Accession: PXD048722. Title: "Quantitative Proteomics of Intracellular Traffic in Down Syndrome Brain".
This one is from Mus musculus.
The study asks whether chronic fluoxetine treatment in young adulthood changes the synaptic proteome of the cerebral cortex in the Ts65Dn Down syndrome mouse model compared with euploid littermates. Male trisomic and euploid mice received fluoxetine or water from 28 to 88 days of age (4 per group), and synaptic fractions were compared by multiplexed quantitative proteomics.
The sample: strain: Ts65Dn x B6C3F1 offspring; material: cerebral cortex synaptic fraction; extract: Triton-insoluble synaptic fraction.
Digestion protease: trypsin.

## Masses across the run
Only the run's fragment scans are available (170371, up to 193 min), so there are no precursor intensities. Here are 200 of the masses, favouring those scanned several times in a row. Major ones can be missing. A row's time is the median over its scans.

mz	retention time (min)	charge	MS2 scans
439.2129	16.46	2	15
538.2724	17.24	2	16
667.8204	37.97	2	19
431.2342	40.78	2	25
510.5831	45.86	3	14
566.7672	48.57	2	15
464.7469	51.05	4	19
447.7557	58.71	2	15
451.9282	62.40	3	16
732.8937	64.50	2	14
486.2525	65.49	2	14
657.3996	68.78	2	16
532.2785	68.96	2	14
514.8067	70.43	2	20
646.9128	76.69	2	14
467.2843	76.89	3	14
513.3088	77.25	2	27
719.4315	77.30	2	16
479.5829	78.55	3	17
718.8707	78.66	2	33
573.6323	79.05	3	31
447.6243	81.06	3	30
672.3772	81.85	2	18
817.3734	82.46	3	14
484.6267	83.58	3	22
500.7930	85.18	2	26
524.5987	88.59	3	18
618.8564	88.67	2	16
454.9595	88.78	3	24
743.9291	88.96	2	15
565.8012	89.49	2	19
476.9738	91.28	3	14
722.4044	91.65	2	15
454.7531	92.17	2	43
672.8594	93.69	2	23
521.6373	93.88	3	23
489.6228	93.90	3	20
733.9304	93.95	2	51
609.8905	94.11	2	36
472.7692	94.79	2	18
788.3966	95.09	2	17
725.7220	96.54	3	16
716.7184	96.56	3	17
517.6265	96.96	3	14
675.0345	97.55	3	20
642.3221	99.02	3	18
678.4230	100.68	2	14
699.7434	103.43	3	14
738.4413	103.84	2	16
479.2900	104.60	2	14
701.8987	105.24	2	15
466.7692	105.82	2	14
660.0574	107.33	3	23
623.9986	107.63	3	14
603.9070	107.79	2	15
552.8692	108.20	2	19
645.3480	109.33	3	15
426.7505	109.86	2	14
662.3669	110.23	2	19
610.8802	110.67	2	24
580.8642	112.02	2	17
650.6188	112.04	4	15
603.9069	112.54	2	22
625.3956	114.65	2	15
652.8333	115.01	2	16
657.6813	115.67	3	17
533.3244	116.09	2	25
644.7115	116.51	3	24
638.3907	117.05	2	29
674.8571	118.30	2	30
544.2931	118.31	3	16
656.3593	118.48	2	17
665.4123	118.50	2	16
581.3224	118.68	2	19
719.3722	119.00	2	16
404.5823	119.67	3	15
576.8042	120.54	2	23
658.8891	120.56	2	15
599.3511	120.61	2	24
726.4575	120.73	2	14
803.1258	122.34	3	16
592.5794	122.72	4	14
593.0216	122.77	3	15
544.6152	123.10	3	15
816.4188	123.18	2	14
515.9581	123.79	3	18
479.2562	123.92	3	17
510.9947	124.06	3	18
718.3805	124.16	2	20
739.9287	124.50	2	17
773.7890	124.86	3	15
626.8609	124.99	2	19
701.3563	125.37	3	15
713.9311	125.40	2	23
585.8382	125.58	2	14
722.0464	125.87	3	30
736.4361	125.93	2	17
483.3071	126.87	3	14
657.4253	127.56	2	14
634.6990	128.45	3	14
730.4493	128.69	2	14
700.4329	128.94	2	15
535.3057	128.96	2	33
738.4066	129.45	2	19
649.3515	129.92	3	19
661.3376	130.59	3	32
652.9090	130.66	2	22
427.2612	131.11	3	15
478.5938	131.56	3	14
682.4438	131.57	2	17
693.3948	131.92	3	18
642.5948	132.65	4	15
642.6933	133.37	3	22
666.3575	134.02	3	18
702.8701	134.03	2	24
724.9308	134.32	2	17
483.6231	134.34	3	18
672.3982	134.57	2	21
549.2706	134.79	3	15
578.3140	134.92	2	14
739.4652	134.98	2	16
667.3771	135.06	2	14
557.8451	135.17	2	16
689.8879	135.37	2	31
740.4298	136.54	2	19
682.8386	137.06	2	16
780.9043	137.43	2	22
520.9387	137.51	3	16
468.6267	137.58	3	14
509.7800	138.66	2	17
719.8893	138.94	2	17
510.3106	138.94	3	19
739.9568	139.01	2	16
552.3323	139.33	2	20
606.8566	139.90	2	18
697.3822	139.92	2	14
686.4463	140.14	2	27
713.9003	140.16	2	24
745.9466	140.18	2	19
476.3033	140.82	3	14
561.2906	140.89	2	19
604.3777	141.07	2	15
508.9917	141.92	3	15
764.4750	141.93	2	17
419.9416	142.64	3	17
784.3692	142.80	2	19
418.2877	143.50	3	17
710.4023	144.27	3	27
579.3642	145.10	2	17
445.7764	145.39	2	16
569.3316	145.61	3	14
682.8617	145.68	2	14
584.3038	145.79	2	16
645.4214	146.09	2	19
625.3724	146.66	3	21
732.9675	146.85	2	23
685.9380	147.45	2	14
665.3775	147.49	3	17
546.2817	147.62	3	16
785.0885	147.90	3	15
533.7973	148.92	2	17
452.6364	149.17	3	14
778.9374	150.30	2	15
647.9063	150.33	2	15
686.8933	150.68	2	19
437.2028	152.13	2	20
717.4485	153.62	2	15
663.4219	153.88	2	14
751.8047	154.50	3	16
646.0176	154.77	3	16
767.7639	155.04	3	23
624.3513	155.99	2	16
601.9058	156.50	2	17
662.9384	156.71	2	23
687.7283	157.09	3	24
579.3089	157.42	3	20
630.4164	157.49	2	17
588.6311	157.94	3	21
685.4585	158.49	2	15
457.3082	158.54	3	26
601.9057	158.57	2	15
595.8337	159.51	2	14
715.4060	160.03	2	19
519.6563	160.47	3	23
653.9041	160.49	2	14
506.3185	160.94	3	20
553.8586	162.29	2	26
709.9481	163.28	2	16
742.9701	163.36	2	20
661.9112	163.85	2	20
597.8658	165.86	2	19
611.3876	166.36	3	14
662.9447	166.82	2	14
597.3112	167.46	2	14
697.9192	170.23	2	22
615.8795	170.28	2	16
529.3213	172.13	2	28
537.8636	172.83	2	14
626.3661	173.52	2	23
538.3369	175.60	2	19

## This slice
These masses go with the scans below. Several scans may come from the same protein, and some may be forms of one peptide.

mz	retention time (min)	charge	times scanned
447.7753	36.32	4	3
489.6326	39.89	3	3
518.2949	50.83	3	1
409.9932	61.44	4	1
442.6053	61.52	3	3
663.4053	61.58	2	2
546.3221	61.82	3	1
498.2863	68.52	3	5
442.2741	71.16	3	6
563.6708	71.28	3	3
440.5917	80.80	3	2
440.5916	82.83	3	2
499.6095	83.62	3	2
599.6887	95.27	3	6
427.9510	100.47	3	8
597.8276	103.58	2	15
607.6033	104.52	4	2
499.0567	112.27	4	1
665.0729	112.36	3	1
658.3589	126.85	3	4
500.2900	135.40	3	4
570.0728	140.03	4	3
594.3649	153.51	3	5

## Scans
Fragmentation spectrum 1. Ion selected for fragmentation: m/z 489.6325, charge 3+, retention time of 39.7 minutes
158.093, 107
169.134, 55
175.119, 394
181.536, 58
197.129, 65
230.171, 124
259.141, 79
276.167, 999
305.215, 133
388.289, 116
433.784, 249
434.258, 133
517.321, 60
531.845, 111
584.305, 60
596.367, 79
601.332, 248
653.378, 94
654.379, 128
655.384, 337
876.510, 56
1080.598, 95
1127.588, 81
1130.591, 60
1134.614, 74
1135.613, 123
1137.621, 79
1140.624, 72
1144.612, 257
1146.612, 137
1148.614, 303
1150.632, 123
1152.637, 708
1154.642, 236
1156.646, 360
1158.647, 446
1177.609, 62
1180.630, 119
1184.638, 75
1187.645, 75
Peak annotations:
m/z 175.119: y1 +R
m/z 276.167: y2 +T
m/z 601.332: y5 +PVE
m/z 517.321: y6²⁺ +K[TMTpro]
m/z 434.258: b1 +[TMTpro]-E
m/z 433.784: b2²⁺ +K[TMTpro]
m/z 531.845: b4²⁺ +PV
m/z 596.367: b5²⁺ +E
m/z 158.093: y1-NH3
m/z 259.141: y2-NH3
m/z 584.305: y5-NH3
m/z 305.215: intact tag
Best hit: [TMTpro]-EK[TMTpro]PVETR (prob. 0.99)

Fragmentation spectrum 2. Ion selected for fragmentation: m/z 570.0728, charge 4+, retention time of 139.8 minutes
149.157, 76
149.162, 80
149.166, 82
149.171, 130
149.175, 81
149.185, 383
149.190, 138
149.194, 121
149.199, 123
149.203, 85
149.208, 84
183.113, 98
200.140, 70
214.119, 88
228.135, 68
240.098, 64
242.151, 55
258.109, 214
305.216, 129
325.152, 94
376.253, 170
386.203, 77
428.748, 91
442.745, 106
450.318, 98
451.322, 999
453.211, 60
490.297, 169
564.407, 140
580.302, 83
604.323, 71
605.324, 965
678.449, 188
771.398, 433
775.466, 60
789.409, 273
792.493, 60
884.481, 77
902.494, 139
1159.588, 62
Peak annotations:
m/z 451.322: y1 +K[TMTpro]
m/z 564.407: y2 +I
m/z 678.449: y3 +N
m/z 792.493: y4 +N
m/z 376.253: b1 +[TMTpro]-A
m/z 490.297: b2 +N
m/z 605.324: b3 +D
m/z 789.409: b5 +PS
m/z 902.494: b6 +L
m/z 1159.588: b8 +QE
m/z 775.466: y4-NH3
m/z 771.398: b5-H2O
m/z 884.481: b6-H2O
m/z 200.140: internal NL-CO
m/z 214.119: internal VN
m/z 228.135: internal NL
m/z 240.098: internal QE-H2O
m/z 242.151: internal LQ
m/z 258.109: internal QE
m/z 305.216: intact tag
Best hit: [TMTpro]-ANDPSLQEVNLNNIK[TMTpro] (prob. 0.99)

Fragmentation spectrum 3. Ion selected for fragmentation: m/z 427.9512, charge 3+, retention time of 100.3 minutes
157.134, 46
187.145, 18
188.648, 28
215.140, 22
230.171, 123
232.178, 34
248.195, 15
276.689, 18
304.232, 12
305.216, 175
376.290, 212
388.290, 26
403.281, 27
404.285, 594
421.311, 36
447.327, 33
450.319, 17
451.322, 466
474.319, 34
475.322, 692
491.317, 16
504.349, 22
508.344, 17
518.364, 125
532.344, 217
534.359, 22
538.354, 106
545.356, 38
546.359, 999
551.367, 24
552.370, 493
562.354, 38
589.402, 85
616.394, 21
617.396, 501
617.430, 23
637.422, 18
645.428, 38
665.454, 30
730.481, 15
Peak annotations:
m/z 451.322: y1 +K[TMTpro]
m/z 552.370: y2 +T
m/z 276.689: y2²⁺
m/z 665.454: y3 +I
m/z 404.285: b1 +[TMTpro]-V
m/z 475.322: b2 +A
m/z 546.359: b3 +A
m/z 617.396: b4 +A
m/z 730.481: b5 +I
m/z 534.359: y2-H2O
m/z 376.290: a1
m/z 447.327: a2
m/z 518.364: a3
m/z 589.402: a4
m/z 187.145: internal IT-CO
m/z 215.140: internal IT
m/z 305.216: intact tag
Best hit: [TMTpro]-VAAAITK[TMTpro] (prob. 0.80); [TMTpro]-VAAALTK[TMTpro] (prob. 0.20)
The sequence fits with Ile and with Leu.

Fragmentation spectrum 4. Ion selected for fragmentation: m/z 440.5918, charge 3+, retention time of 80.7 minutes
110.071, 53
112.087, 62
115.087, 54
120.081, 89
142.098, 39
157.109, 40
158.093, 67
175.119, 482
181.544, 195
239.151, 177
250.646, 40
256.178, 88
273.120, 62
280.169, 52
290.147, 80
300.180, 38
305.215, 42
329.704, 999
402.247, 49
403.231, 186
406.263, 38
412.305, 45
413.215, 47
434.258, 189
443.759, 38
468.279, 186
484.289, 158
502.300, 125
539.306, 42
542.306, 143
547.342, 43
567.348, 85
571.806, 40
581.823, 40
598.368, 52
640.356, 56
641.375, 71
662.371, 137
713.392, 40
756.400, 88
Peak annotations:
m/z 175.119: y1 +R
m/z 290.147: y2 +D
m/z 403.231: y3 +L
m/z 280.169: y4²⁺ +R
m/z 329.704: y5²⁺ +V
m/z 443.759: y7²⁺ +ID
m/z 434.258: b1 +[TMTpro]-E
m/z 547.342: b2 +I
m/z 662.371: b3 +D
m/z 157.109: y1-H2O
m/z 158.093: y1-NH3
m/z 273.120: y2-NH3
m/z 542.306: y4-NH3
m/z 641.375: y5-NH3
m/z 756.400: y6-NH3
m/z 406.263: a1
m/z 256.178: internal VR
m/z 484.289: internal IDVR
m/z 112.087: R-NH3 immonium
m/z 305.215: intact tag
Best hit: [TMTpro]-EIDVRLDR (prob. 0.65); [TMTpro]-EIDVRIDR (prob. 0.30)
The sequence fits with Ile and with Leu.

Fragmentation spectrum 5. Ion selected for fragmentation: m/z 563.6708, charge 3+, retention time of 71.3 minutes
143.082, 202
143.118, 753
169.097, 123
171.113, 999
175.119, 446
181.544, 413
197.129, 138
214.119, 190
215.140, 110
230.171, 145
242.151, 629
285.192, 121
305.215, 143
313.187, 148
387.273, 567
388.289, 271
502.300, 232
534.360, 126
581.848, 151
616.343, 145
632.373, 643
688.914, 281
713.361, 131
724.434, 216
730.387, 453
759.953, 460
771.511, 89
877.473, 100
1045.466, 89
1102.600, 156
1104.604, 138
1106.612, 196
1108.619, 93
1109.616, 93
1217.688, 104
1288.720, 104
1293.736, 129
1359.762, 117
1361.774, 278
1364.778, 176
Peak annotations:
m/z 175.119: y1 +R
m/z 387.273: y3 +LV
m/z 502.300: y4 +D
m/z 616.343: y5 +N
m/z 730.387: y6 +N
m/z 581.848: y7²⁺ +K[TMTpro]
m/z 632.373: y8²⁺ +T
m/z 688.914: y9²⁺ +I
m/z 724.434: y10²⁺ +A
m/z 759.953: y11²⁺ +A
m/z 171.113: b2 +VA
m/z 242.151: b3 +A
m/z 313.187: b4 +A
m/z 713.361: y6-NH3
m/z 143.118: a2
m/z 285.192: a4
m/z 143.082: internal AA
m/z 197.129: internal IT-H2O
m/z 214.119: internal AAA
m/z 215.140: internal IT
m/z 534.360: internal TK[TMTpro]
m/z 305.215: intact tag
Best hit: VAAAITK[TMTpro]NNDLVR (prob. 0.99)

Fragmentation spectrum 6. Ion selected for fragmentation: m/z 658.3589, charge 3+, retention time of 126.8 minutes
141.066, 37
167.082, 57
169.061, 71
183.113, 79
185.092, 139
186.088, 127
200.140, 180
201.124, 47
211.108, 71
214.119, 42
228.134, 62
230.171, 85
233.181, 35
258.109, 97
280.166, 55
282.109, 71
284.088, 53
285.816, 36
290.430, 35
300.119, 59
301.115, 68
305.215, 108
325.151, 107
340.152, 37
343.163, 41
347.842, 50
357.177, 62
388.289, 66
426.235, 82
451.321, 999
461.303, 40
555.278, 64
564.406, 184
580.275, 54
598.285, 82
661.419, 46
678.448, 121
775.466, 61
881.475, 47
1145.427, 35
Against scan 2, this peptide measures about 304.21 Da lighter. The peaks in common include that scan's y1, y2 and y3. Moved by the same mass: that scan's b2 to 186.088, b3 to 301.115, b6 to 598.285.
Peak annotations:
m/z 451.321: y1 +K[TMTpro]
m/z 564.406: y2 +I
m/z 678.448: y3 +N
m/z 186.088: b2 +AN
m/z 301.115: b3 +D
m/z 598.285: b6 +PSL
m/z 661.419: y3-NH3
m/z 775.466: y4-NH3
m/z 169.061: b2-NH3
m/z 284.088: b3-NH3
m/z 580.275: b6-H2O
m/z 167.082: internal PS-H2O
m/z 183.113: internal SL-H2O
m/z 185.092: internal PS
m/z 200.140: internal NL-CO
m/z 201.124: internal SL
m/z 214.119: internal VN
m/z 228.134: internal NL
m/z 258.109: internal QE
m/z 282.109: internal DPS-H2O
m/z 300.119: internal DPS
m/z 325.151: internal EVN-H2O
m/z 343.163: internal EVN
m/z 357.177: internal QEV
m/z 426.235: internal PSLQ
m/z 555.278: internal PSLQE
m/z 305.215: intact tag
Best hit: ANDPSLQEVNLNNIK[TMTpro] (prob. 0.90)

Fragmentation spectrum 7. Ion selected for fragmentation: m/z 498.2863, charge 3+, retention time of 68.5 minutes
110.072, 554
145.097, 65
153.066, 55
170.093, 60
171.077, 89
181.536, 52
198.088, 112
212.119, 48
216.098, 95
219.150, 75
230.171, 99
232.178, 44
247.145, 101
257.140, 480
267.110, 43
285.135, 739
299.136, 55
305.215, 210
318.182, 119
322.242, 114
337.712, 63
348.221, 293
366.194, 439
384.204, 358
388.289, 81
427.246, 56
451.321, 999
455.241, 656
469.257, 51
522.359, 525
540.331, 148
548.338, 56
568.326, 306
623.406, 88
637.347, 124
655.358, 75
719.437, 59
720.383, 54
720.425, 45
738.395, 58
Peak annotations:
m/z 451.321: y1 +K[TMTpro]
m/z 522.359: y2 +A
m/z 623.406: y3 +T
m/z 285.135: b2 +HF
m/z 384.204: b3 +V
m/z 455.241: b4 +A
m/z 568.326: b5 +L
m/z 655.358: b6 +S
m/z 719.437: y4-H2O
m/z 720.425: y4-NH3
m/z 366.194: b3-H2O
m/z 637.347: b6-H2O
m/z 738.395: b7-H2O
m/z 257.140: a2
m/z 427.246: a4
m/z 540.331: a5
m/z 198.088: internal TN-H2O
m/z 216.098: internal TN
m/z 219.150: internal FV-CO
m/z 247.145: internal FV
m/z 318.182: internal FVA
m/z 110.072: H immonium
m/z 305.215: intact tag
Best hit: HFVALSTNTAK[TMTpro] (prob. 0.99)

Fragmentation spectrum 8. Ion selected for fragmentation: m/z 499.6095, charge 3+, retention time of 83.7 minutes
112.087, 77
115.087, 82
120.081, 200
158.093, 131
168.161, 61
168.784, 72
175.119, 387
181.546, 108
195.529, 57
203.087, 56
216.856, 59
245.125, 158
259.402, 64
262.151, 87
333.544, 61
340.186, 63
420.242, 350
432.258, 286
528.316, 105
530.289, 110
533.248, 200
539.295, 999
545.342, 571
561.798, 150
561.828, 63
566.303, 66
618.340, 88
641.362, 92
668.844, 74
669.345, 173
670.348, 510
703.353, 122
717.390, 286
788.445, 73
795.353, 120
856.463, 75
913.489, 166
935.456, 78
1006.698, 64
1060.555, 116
Peak annotations:
m/z 175.119: y1 +R
m/z 262.151: y2 +S
m/z 432.258: y4 +GL
m/z 545.342: y5 +I
m/z 717.390: y7 +GD
m/z 539.295: y10²⁺ +FGR
m/z 420.242: b1 +[TMTpro]-D
m/z 561.798: b8²⁺
m/z 618.340: b9²⁺ +L
m/z 158.093: y1-NH3
m/z 245.125: y2-NH3
m/z 528.316: y5-NH3
m/z 856.463: y8-NH3
m/z 913.489: y9-NH3
m/z 1060.555: y10-NH3
m/z 530.289: y10-H2O²⁺
m/z 935.456: b6-NH3
m/z 112.087: R-NH3 immonium
m/z 120.081: F immonium
Best hit: [TMTpro]-DFGRGDIGLSR (prob. 0.99)

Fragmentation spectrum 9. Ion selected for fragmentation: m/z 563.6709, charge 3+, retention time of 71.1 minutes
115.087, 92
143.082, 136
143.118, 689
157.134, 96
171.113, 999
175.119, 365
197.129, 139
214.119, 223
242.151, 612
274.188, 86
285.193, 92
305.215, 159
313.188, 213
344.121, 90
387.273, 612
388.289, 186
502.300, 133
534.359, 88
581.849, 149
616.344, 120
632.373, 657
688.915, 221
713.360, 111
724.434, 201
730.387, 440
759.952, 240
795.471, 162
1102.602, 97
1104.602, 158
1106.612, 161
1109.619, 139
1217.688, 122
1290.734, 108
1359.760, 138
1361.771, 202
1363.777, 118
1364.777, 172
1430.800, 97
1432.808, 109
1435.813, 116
The same precursor as scan 5 and at about the same time. Shared peaks include scan 5's y4, y5, y6, y7²⁺, y8²⁺, y9²⁺, y10²⁺ and y11²⁺.
Peak annotations:
m/z 175.119: y1 +R
m/z 274.188: y2 +V
m/z 387.273: y3 +L
m/z 502.300: y4 +D
m/z 616.344: y5 +N
m/z 730.387: y6 +N
m/z 581.849: y7²⁺ +K[TMTpro]
m/z 632.373: y8²⁺ +T
m/z 688.915: y9²⁺ +I
m/z 724.434: y10²⁺ +A
m/z 759.952: y11²⁺ +A
m/z 795.471: y12²⁺ +A
m/z 171.113: b2 +VA
m/z 242.151: b3 +A
m/z 313.188: b4 +A
m/z 713.360: y6-NH3
m/z 143.118: a2
m/z 285.193: a4
m/z 115.087: internal AA-CO
m/z 143.082: internal AA
m/z 214.119: internal AAA
m/z 344.121: internal NND
m/z 534.359: internal TK[TMTpro]
m/z 305.215: intact tag
Best hit: VAAAITK[TMTpro]NNDLVR (prob. 0.99)

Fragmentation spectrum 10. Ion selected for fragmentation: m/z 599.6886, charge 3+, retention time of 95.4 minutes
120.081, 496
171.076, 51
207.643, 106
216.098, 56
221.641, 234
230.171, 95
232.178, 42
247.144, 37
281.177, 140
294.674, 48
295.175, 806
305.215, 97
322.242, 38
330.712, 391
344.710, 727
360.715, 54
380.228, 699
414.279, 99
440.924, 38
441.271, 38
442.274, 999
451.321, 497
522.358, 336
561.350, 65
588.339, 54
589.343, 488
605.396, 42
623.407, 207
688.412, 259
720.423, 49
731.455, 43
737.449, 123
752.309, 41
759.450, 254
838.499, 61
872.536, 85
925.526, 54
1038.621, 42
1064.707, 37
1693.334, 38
Relative to scan 7, the neutral mass is about 304.21 Da heavier. Shared peaks include that scan's y1, y2 and y3. Shifted by that mass: scan 7's b2 to 589.343, b3 to 688.412, b4 to 759.450, b5 to 872.536.
Peak annotations:
m/z 451.321: y1 +K[TMTpro]
m/z 522.358: y2 +A
m/z 623.407: y3 +T
m/z 737.449: y4 +N
m/z 838.499: y5 +T
m/z 925.526: y6 +S
m/z 1038.621: y7 +L
m/z 442.274: b1 +[TMTpro]-H
m/z 221.641: b1²⁺
m/z 589.343: b2 +F
m/z 295.175: b2²⁺
m/z 688.412: b3 +V
m/z 344.710: b3²⁺
m/z 759.450: b4 +A
m/z 380.228: b4²⁺
m/z 872.536: b5 +L
m/z 605.396: y3-H2O
m/z 720.423: y4-NH3
m/z 360.715: y4-NH3²⁺
m/z 414.279: a1
m/z 561.350: a2
m/z 731.455: a4
m/z 216.098: internal TN
m/z 247.144: internal FV
m/z 120.081: F immonium
m/z 305.215: intact tag
Best hit: [TMTpro]-HFVALSTNTAK[TMTpro] (prob. 0.99)

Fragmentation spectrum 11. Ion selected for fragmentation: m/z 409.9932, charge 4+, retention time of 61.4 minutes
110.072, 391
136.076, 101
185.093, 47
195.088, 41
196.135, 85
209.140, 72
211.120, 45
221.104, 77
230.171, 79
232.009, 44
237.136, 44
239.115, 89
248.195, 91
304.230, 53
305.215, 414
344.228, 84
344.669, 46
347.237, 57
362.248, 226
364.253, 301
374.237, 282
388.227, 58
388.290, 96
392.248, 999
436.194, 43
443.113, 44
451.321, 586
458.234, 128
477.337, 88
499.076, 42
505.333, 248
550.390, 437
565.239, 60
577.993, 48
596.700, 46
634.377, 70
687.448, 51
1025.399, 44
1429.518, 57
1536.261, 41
Peak annotations:
m/z 451.321: y1 +K[TMTpro]
m/z 550.390: y2 +V
m/z 687.448: y3 +H
m/z 344.228: y3²⁺
m/z 392.248: b1 +[TMTpro]-S
m/z 505.333: b2 +L
m/z 634.377: b3 +E
m/z 364.253: a1
m/z 477.337: a2
m/z 209.140: internal HV-CO
m/z 211.120: internal TH-CO
m/z 221.104: internal TH-H2O
m/z 237.136: internal HV
m/z 239.115: internal TH
m/z 110.072: H immonium
m/z 305.215: intact tag
Best hit: [TMTpro]-SLETNTHVK[TMTpro] (prob. 0.99)

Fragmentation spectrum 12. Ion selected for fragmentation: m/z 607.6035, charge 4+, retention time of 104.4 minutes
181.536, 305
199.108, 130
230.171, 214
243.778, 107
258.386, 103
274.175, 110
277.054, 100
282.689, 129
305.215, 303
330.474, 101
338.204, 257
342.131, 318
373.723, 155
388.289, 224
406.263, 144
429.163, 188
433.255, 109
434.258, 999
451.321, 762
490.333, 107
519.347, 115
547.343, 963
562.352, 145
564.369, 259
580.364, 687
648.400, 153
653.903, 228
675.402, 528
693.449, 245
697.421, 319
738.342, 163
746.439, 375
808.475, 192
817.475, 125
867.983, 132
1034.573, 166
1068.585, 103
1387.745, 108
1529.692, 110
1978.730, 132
Peak annotations:
m/z 451.321: y1 +K[TMTpro]
m/z 580.364: y2 +E
m/z 693.449: y3 +L
m/z 808.475: y4 +D
m/z 1034.573: y6 +PE
m/z 434.258: b1 +[TMTpro]-E
m/z 547.343: b2 +L
m/z 675.402: b3 +Q
m/z 746.439: b4 +A
m/z 817.475: b5 +A
m/z 653.903: b7²⁺ +GK[TMTpro]
m/z 697.421: b8²⁺ +S
m/z 867.983: b11²⁺ +PED
m/z 562.352: y2-H2O
m/z 406.263: a1
m/z 519.347: a2
m/z 342.131: internal PED
m/z 429.163: internal SPED
m/z 490.333: internal GK[TMTpro]
m/z 648.400: internal AGK[TMTpro]S
m/z 305.215: intact tag
Best hit: [TMTpro]-ELQAAGK[TMTpro]SPEDLEK[TMTpro] (prob. 0.99)

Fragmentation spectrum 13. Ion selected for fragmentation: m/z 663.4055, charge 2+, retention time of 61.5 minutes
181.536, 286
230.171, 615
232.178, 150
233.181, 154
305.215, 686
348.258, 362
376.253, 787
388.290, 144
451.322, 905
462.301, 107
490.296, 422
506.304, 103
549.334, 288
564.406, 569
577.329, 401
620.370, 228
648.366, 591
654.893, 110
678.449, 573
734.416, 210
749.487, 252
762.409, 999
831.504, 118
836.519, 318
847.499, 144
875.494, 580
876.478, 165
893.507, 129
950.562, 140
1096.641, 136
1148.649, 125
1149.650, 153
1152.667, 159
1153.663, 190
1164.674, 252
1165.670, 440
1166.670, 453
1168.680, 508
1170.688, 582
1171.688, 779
Peak annotations:
m/z 451.322: y1 +K[TMTpro]
m/z 564.406: y2 +L
m/z 678.449: y3 +N
m/z 749.487: y4 +A
m/z 836.519: y5 +S
m/z 950.562: y6 +N
m/z 376.253: b1 +[TMTpro]-A
m/z 490.296: b2 +N
m/z 577.329: b3 +S
m/z 648.366: b4 +A
m/z 762.409: b5 +N
m/z 875.494: b6 +L
m/z 348.258: a1
m/z 462.301: a2
m/z 549.334: a3
m/z 620.370: a4
m/z 734.416: a5
m/z 847.499: a6
m/z 654.893: prec-NH3²⁺
m/z 305.215: intact tag
Best hit: [TMTpro]-ANSANLK[TMTpro] (prob. 0.99)

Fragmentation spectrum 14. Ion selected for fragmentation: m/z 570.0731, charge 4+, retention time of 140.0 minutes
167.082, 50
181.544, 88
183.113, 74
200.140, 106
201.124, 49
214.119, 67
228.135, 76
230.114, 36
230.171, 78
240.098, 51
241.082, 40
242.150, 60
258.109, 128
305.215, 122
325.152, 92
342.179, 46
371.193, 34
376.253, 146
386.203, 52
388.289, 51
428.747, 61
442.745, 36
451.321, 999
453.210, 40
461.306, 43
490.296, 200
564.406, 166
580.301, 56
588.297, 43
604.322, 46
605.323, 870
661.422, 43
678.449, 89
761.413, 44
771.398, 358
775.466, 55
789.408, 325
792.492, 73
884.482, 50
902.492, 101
The same precursor as scan 2 and at about the same time. The peaks in common include that scan's b2, b3, b5, b6, y1, y2, y3 and y4.
Peak annotations:
m/z 451.321: y1 +K[TMTpro]
m/z 564.406: y2 +I
m/z 678.449: y3 +N
m/z 792.492: y4 +N
m/z 376.253: b1 +[TMTpro]-A
m/z 490.296: b2 +N
m/z 605.323: b3 +D
m/z 789.408: b5 +PS
m/z 902.492: b6 +L
m/z 661.422: y3-NH3
m/z 775.466: y4-NH3
m/z 588.297: b3-NH3
m/z 771.398: b5-H2O
m/z 884.482: b6-H2O
m/z 761.413: a5
m/z 183.113: internal SL-H2O
m/z 200.140: internal NL-CO
m/z 201.124: internal SL
m/z 214.119: internal VN
m/z 228.135: internal NL
m/z 230.114: internal QE-CO
m/z 240.098: internal QE-H2O
m/z 242.150: internal LQ
m/z 258.109: internal QE
m/z 342.179: internal NLN
m/z 371.193: internal LQE
m/z 305.215: intact tag
Best hit: [TMTpro]-ANDPSLQEVNLNNIK[TMTpro] (prob. 0.99)

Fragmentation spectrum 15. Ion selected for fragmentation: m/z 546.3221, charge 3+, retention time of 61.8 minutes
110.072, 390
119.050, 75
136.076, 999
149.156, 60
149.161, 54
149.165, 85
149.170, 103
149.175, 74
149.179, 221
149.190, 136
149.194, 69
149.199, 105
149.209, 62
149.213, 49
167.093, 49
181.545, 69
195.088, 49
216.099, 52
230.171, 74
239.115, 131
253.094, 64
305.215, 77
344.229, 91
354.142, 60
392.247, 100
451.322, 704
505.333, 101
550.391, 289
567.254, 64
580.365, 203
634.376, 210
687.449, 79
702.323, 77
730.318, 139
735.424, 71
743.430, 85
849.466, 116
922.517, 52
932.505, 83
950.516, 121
Same neutral mass as scan 11, at another charge and at about the same time. The peaks in common include scan 11's b1, b2, b3, y1, y2, y3 and y3²⁺.
Peak annotations:
m/z 451.322: y1 +K[TMTpro]
m/z 550.391: y2 +V
m/z 687.449: y3 +H
m/z 344.229: y3²⁺
m/z 392.247: b1 +[TMTpro]-S
m/z 505.333: b2 +L
m/z 634.376: b3 +E
m/z 735.424: b4 +T
m/z 849.466: b5 +N
m/z 950.516: b6 +T
m/z 932.505: b6-H2O
m/z 922.517: a6
m/z 216.099: internal TN
m/z 239.115: internal TH
m/z 110.072: H immonium
m/z 305.215: intact tag
Best hit: [TMTpro]-SLETNTHVK[TMTpro] (prob. 0.99)

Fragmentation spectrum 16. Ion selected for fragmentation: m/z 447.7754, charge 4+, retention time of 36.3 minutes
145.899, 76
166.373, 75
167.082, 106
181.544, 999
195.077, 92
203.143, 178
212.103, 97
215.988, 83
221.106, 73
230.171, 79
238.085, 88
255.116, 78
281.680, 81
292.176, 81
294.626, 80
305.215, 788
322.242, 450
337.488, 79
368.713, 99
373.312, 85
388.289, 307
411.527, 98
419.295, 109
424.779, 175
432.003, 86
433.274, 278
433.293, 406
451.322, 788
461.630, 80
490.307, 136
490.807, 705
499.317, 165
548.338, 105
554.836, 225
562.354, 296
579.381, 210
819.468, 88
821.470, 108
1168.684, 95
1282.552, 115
Peak annotations:
m/z 451.322: y1 +K[TMTpro]
m/z 579.381: y2 +Q
m/z 433.274: b1 +[TMTpro]-Q
m/z 433.293: b2²⁺ +K[TMTpro]
m/z 490.807: b3²⁺ +D
m/z 554.836: b4²⁺ +Q
m/z 562.354: y2-NH3
m/z 281.680: y2-NH3²⁺
m/z 424.779: b2-NH3²⁺
m/z 305.215: intact tag
Best hit: [TMTpro]-QK[TMTpro]DQTQK[TMTpro] (prob. 0.99)

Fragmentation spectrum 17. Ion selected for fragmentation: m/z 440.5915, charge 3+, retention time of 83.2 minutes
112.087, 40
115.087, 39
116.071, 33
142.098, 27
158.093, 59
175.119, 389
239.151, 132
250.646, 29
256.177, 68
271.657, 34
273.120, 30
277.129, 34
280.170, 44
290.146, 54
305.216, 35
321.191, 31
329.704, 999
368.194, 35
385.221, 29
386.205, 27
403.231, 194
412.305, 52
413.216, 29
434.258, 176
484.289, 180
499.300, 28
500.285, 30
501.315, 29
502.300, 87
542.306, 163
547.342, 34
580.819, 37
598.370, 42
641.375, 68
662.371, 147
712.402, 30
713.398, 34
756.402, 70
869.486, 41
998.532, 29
Peak annotations:
m/z 175.119: y1 +R
m/z 290.146: y2 +D
m/z 403.231: y3 +L
m/z 280.170: y4²⁺ +R
m/z 329.704: y5²⁺ +V
m/z 434.258: b1 +[TMTpro]-E
m/z 547.342: b2 +I
m/z 662.371: b3 +D
m/z 158.093: y1-NH3
m/z 273.120: y2-NH3
m/z 385.221: y3-H2O
m/z 386.205: y3-NH3
m/z 542.306: y4-NH3
m/z 271.657: y4-NH3²⁺
m/z 641.375: y5-NH3
m/z 321.191: y5-NH3²⁺
m/z 756.402: y6-NH3
m/z 869.486: y7-NH3
m/z 256.177: internal VR
m/z 484.289: internal IDVR
m/z 112.087: R-NH3 immonium
m/z 305.216: intact tag
Best hit: [TMTpro]-EIDVRLDR (prob. 0.65); [TMTpro]-EIDVRIDR (prob. 0.30)
The sequence fits with Ile and with Leu.

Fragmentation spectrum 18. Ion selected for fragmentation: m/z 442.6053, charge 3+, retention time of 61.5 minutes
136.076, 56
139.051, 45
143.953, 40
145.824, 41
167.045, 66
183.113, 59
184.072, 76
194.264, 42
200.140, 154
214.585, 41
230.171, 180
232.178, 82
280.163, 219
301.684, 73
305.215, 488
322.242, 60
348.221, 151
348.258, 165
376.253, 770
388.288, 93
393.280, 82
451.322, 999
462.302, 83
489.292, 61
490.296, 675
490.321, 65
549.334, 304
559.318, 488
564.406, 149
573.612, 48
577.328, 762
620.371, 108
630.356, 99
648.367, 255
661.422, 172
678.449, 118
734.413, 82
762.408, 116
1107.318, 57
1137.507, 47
The same neutral mass as scan 13, in a different charge state and at about the same time. Shared peaks include scan 13's b1, b2, b3, b4, b5, y1, y2 and y3.
Peak annotations:
m/z 451.322: y1 +K[TMTpro]
m/z 564.406: y2 +L
m/z 678.449: y3 +N
m/z 376.253: b1 +[TMTpro]-A
m/z 490.296: b2 +N
m/z 577.328: b3 +S
m/z 648.367: b4 +A
m/z 762.408: b5 +N
m/z 661.422: y3-NH3
m/z 559.318: b3-H2O
m/z 630.356: b4-H2O
m/z 348.258: a1
m/z 462.302: a2
m/z 549.334: a3
m/z 620.371: a4
m/z 734.413: a5
m/z 305.215: intact tag
Best hit: [TMTpro]-ANSANLK[TMTpro] (prob. 0.99)

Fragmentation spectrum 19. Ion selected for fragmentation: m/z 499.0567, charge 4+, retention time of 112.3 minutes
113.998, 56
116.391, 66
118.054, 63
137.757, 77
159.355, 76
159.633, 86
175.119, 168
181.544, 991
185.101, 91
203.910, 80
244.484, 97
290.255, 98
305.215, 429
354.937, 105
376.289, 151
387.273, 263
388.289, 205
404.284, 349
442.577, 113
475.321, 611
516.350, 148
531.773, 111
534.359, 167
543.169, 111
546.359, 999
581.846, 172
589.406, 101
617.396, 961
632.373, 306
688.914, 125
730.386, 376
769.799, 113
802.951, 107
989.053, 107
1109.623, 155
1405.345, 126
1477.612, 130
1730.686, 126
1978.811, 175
Compared with scan 9, the neutral mass is about 304.21 Da heavier. Shared peaks include that scan's y1, y3, y6, y7²⁺, y8²⁺ and y9²⁺. Moved by the same mass: scan 9's b2 to 475.321, b3 to 546.359, b4 to 617.396.
Peak annotations:
m/z 175.119: y1 +R
m/z 387.273: y3 +LV
m/z 730.386: y6 +NND
m/z 581.846: y7²⁺ +K[TMTpro]
m/z 632.373: y8²⁺ +T
m/z 688.914: y9²⁺ +I
m/z 404.284: b1 +[TMTpro]-V
m/z 475.321: b2 +A
m/z 546.359: b3 +A
m/z 617.396: b4 +A
m/z 376.289: a1
m/z 516.350: internal TK[TMTpro]-H2O
m/z 534.359: internal TK[TMTpro]
m/z 305.215: intact tag
Best hit: [TMTpro]-VAAAITK[TMTpro]NNDLVR (prob. 0.99)

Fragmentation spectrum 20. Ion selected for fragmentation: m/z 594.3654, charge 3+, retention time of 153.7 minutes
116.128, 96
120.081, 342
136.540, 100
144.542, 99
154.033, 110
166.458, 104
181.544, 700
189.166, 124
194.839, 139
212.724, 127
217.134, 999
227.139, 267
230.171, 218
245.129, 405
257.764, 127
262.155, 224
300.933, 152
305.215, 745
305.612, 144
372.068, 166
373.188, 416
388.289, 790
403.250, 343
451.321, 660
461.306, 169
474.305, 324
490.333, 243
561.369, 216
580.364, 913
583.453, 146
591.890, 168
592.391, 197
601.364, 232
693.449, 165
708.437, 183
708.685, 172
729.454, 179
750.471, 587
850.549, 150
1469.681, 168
Peak annotations:
m/z 451.321: y1 +K[TMTpro]
m/z 580.364: y2 +E
m/z 693.449: y3 +L
m/z 750.471: y4 +G
m/z 591.890: y5²⁺ +K[TMTpro]
m/z 729.454: y7²⁺ +FQ
m/z 227.139: b2 +[Acetyl]-AL
m/z 601.364: b8²⁺
m/z 373.188: internal PFQ
m/z 708.437: internal FQK[TMTpro]
m/z 120.081: F immonium
m/z 305.215: intact tag
m/z 592.391: y5²⁺ isotope
Best hit: [Acetyl]-ALPFQK[TMTpro]GLEK[TMTpro] (prob. 0.99)

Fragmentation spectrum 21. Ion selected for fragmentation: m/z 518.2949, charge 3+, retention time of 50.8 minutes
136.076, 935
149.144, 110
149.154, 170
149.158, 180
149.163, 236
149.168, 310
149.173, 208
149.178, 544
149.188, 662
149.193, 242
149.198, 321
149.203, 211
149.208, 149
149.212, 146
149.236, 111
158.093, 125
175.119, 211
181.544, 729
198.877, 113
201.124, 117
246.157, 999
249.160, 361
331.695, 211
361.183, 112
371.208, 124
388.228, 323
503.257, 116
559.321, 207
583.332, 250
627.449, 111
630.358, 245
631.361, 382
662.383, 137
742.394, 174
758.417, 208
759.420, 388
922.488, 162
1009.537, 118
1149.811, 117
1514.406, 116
Peak annotations: no assignments
Best hit: unidentified

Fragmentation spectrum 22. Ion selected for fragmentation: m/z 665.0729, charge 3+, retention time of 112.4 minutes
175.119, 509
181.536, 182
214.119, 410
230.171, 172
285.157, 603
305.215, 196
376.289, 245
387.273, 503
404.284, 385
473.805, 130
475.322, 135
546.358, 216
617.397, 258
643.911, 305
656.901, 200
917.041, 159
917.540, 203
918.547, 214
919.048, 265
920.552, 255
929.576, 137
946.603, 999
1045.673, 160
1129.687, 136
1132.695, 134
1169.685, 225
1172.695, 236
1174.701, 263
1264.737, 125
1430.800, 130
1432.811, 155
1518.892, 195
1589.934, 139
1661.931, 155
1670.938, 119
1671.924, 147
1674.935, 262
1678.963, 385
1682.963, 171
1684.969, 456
The same neutral mass as scan 19, in a different charge state and at about the same time. The peaks in common include scan 19's b1, b2, b3, b4, y1 and y3.
Peak annotations:
m/z 175.119: y1 +R
m/z 387.273: y3 +LV
m/z 1518.892: y11
m/z 1589.934: y12 +A
m/z 404.284: b1 +[TMTpro]-V
m/z 475.322: b2 +A
m/z 546.358: b3 +A
m/z 617.397: b4 +A
m/z 376.289: a1
m/z 214.119: internal AAA
m/z 305.215: intact tag
Best hit: [TMTpro]-VAAAITK[TMTpro]NNDLVR (prob. 0.99)

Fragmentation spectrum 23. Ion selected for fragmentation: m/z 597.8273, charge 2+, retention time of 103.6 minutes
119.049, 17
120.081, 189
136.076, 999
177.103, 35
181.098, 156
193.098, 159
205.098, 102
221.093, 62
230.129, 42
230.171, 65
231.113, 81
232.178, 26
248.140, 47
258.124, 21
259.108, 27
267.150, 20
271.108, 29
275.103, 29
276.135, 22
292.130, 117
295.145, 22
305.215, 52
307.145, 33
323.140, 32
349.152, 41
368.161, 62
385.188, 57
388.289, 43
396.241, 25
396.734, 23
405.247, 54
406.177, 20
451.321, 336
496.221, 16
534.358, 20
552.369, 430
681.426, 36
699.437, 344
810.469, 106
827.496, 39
Peak annotations:
m/z 451.321: y1 +K[TMTpro]
m/z 552.369: y2 +T
m/z 699.437: y3 +F
m/z 827.496: y4 +Q
m/z 205.098: b2 +FG
m/z 368.161: b3 +Y
m/z 496.221: b4 +Q
m/z 534.358: y2-H2O
m/z 681.426: y3-H2O
m/z 810.469: y4-NH3
m/z 405.247: y4-H2O²⁺
m/z 177.103: a2
m/z 193.098: internal GY-CO
m/z 221.093: internal GY
m/z 248.140: internal QF-CO
m/z 276.135: internal QF
m/z 292.130: internal YQ
m/z 349.152: internal GYQ
m/z 120.081: F immonium
m/z 136.076: Y immonium
m/z 305.215: intact tag
Best hit: FGYQFTK[TMTpro] (prob. 0.98)

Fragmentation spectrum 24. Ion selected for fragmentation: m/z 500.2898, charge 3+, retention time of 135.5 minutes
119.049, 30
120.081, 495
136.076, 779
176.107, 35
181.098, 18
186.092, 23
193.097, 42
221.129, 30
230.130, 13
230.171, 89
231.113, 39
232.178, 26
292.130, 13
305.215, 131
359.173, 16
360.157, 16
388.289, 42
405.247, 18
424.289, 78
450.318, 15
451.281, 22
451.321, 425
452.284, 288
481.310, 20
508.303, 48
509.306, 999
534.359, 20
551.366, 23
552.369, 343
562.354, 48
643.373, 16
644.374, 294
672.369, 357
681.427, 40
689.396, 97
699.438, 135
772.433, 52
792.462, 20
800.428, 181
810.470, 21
Against scan 23, this peptide measures about 304.21 Da heavier. Recurring here: scan 23's y1, y2 and y3. Shifted by that mass: that scan's b2 to 509.306, b3 to 672.369, b4 to 800.428.
Peak annotations:
m/z 451.321: y1 +K[TMTpro]
m/z 552.369: y2 +T
m/z 699.438: y3 +F
m/z 452.284: b1 +[TMTpro]-F
m/z 509.306: b2 +G
m/z 672.369: b3 +Y
m/z 800.428: b4 +Q
m/z 534.359: y2-H2O
m/z 681.427: y3-H2O
m/z 810.470: y4-NH3
m/z 405.247: y4-H2O²⁺
m/z 424.289: a1
m/z 481.310: a2
m/z 644.374: a3
m/z 772.433: a4
m/z 292.130: internal YQ
m/z 120.081: F immonium
m/z 136.076: Y immonium
m/z 305.215: intact tag
Best hit: [TMTpro]-FGYQFTK[TMTpro] (prob. 0.99)

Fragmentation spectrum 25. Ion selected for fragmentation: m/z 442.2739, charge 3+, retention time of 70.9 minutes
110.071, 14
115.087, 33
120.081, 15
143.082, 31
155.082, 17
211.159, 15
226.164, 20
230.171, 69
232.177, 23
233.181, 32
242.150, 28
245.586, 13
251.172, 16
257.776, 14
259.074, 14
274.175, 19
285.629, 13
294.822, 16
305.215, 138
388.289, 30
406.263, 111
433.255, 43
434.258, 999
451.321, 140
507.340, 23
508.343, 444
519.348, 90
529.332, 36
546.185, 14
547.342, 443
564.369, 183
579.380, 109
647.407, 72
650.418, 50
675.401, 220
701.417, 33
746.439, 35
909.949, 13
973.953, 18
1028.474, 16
Compared with scan 12, the neutral mass is about 1102.59 Da lighter. Recurring here: scan 12's b1, b2, b3, b4 and y1.
Peak annotations:
m/z 451.321: y1 +K[TMTpro]
m/z 226.164: y1²⁺
m/z 508.343: y2 +G
m/z 579.380: y3 +A
m/z 650.418: y4 +A
m/z 434.258: b1 +[TMTpro]-E
m/z 547.342: b2 +L
m/z 675.401: b3 +Q
m/z 746.439: b4 +A
m/z 529.332: b2-H2O
m/z 406.263: a1
m/z 519.348: a2
m/z 647.407: a3
m/z 115.087: internal AA-CO
m/z 143.082: internal AA
m/z 242.150: internal LQ
m/z 305.215: intact tag
Best hit: [TMTpro]-ELQAAGK[TMTpro] (prob. 0.99)

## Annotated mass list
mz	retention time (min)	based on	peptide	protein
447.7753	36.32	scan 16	[TMTpro]-QK[TMTpro]DQTQK[TMTpro]	Tmod2
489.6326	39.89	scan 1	[TMTpro]-EK[TMTpro]PVETR	Tmod2
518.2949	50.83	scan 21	not assigned	-
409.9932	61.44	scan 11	[TMTpro]-SLETNTHVK[TMTpro]	Tmod2
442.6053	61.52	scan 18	[TMTpro]-ANSANLK[TMTpro]	Gpi
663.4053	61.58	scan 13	[TMTpro]-ANSANLK[TMTpro]	Gpi
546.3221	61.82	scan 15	[TMTpro]-SLETNTHVK[TMTpro]	Tmod2
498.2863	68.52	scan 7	HFVALSTNTAK[TMTpro]	Gpi
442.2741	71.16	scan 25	[TMTpro]-ELQAAGK[TMTpro]	Gpi
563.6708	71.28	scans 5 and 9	VAAAITK[TMTpro]NNDLVR	Tmod2
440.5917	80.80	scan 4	[TMTpro]-EIDVRLDR (I or L uncertain)	Myef2 (or a close relative)
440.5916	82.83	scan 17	[TMTpro]-EIDVRLDR (I or L uncertain)	Myef2 (or a close relative)
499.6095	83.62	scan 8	[TMTpro]-DFGRGDIGLSR	Myef2
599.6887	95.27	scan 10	[TMTpro]-HFVALSTNTAK[TMTpro]	Gpi
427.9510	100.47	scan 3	[TMTpro]-VAAAITK[TMTpro] (I or L uncertain)	Tmod2
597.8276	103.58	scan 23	FGYQFTK[TMTpro]	Tmod2
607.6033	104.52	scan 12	[TMTpro]-ELQAAGK[TMTpro]SPEDLEK[TMTpro]	Gpi
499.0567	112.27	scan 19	[TMTpro]-VAAAITK[TMTpro]NNDLVR	Tmod2
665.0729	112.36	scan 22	[TMTpro]-VAAAITK[TMTpro]NNDLVR	Tmod2
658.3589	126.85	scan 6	ANDPSLQEVNLNNIK[TMTpro]	Tmod2
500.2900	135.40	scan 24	[TMTpro]-FGYQFTK[TMTpro]	Tmod2
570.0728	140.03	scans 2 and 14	[TMTpro]-ANDPSLQEVNLNNIK[TMTpro]	Tmod2
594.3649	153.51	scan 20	[Acetyl]-ALPFQK[TMTpro]GLEK[TMTpro]	Tmod2

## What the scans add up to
- Scans 1, 2, 3, 5, 6, 9, 11, 14, 15, 16, 19, 20, 22, 23 and 24: 8 peptides of Tropomodulin-2 (Tmod2, Q9JKK7). These scans cover residues 2-11, 52-58, 102-108, 194-208, 221-229, 317-323 and 330-342 of its 351 residues.
- Scans 4, 8 and 17: 2 peptides of Myelin expression factor 2 (Myef2, Q8C854). These scans cover residues 407-417 and 582-589 of its 591 residues. 1 of the peptides could also come from a close relative.
- Scans 7, 10, 12, 13, 18 and 25: 4 peptides of Glucose-6-phosphate isomerase (Gpi, P06745). These scans cover residues 19-25, 242-252 and 448-461 of its 558 residues.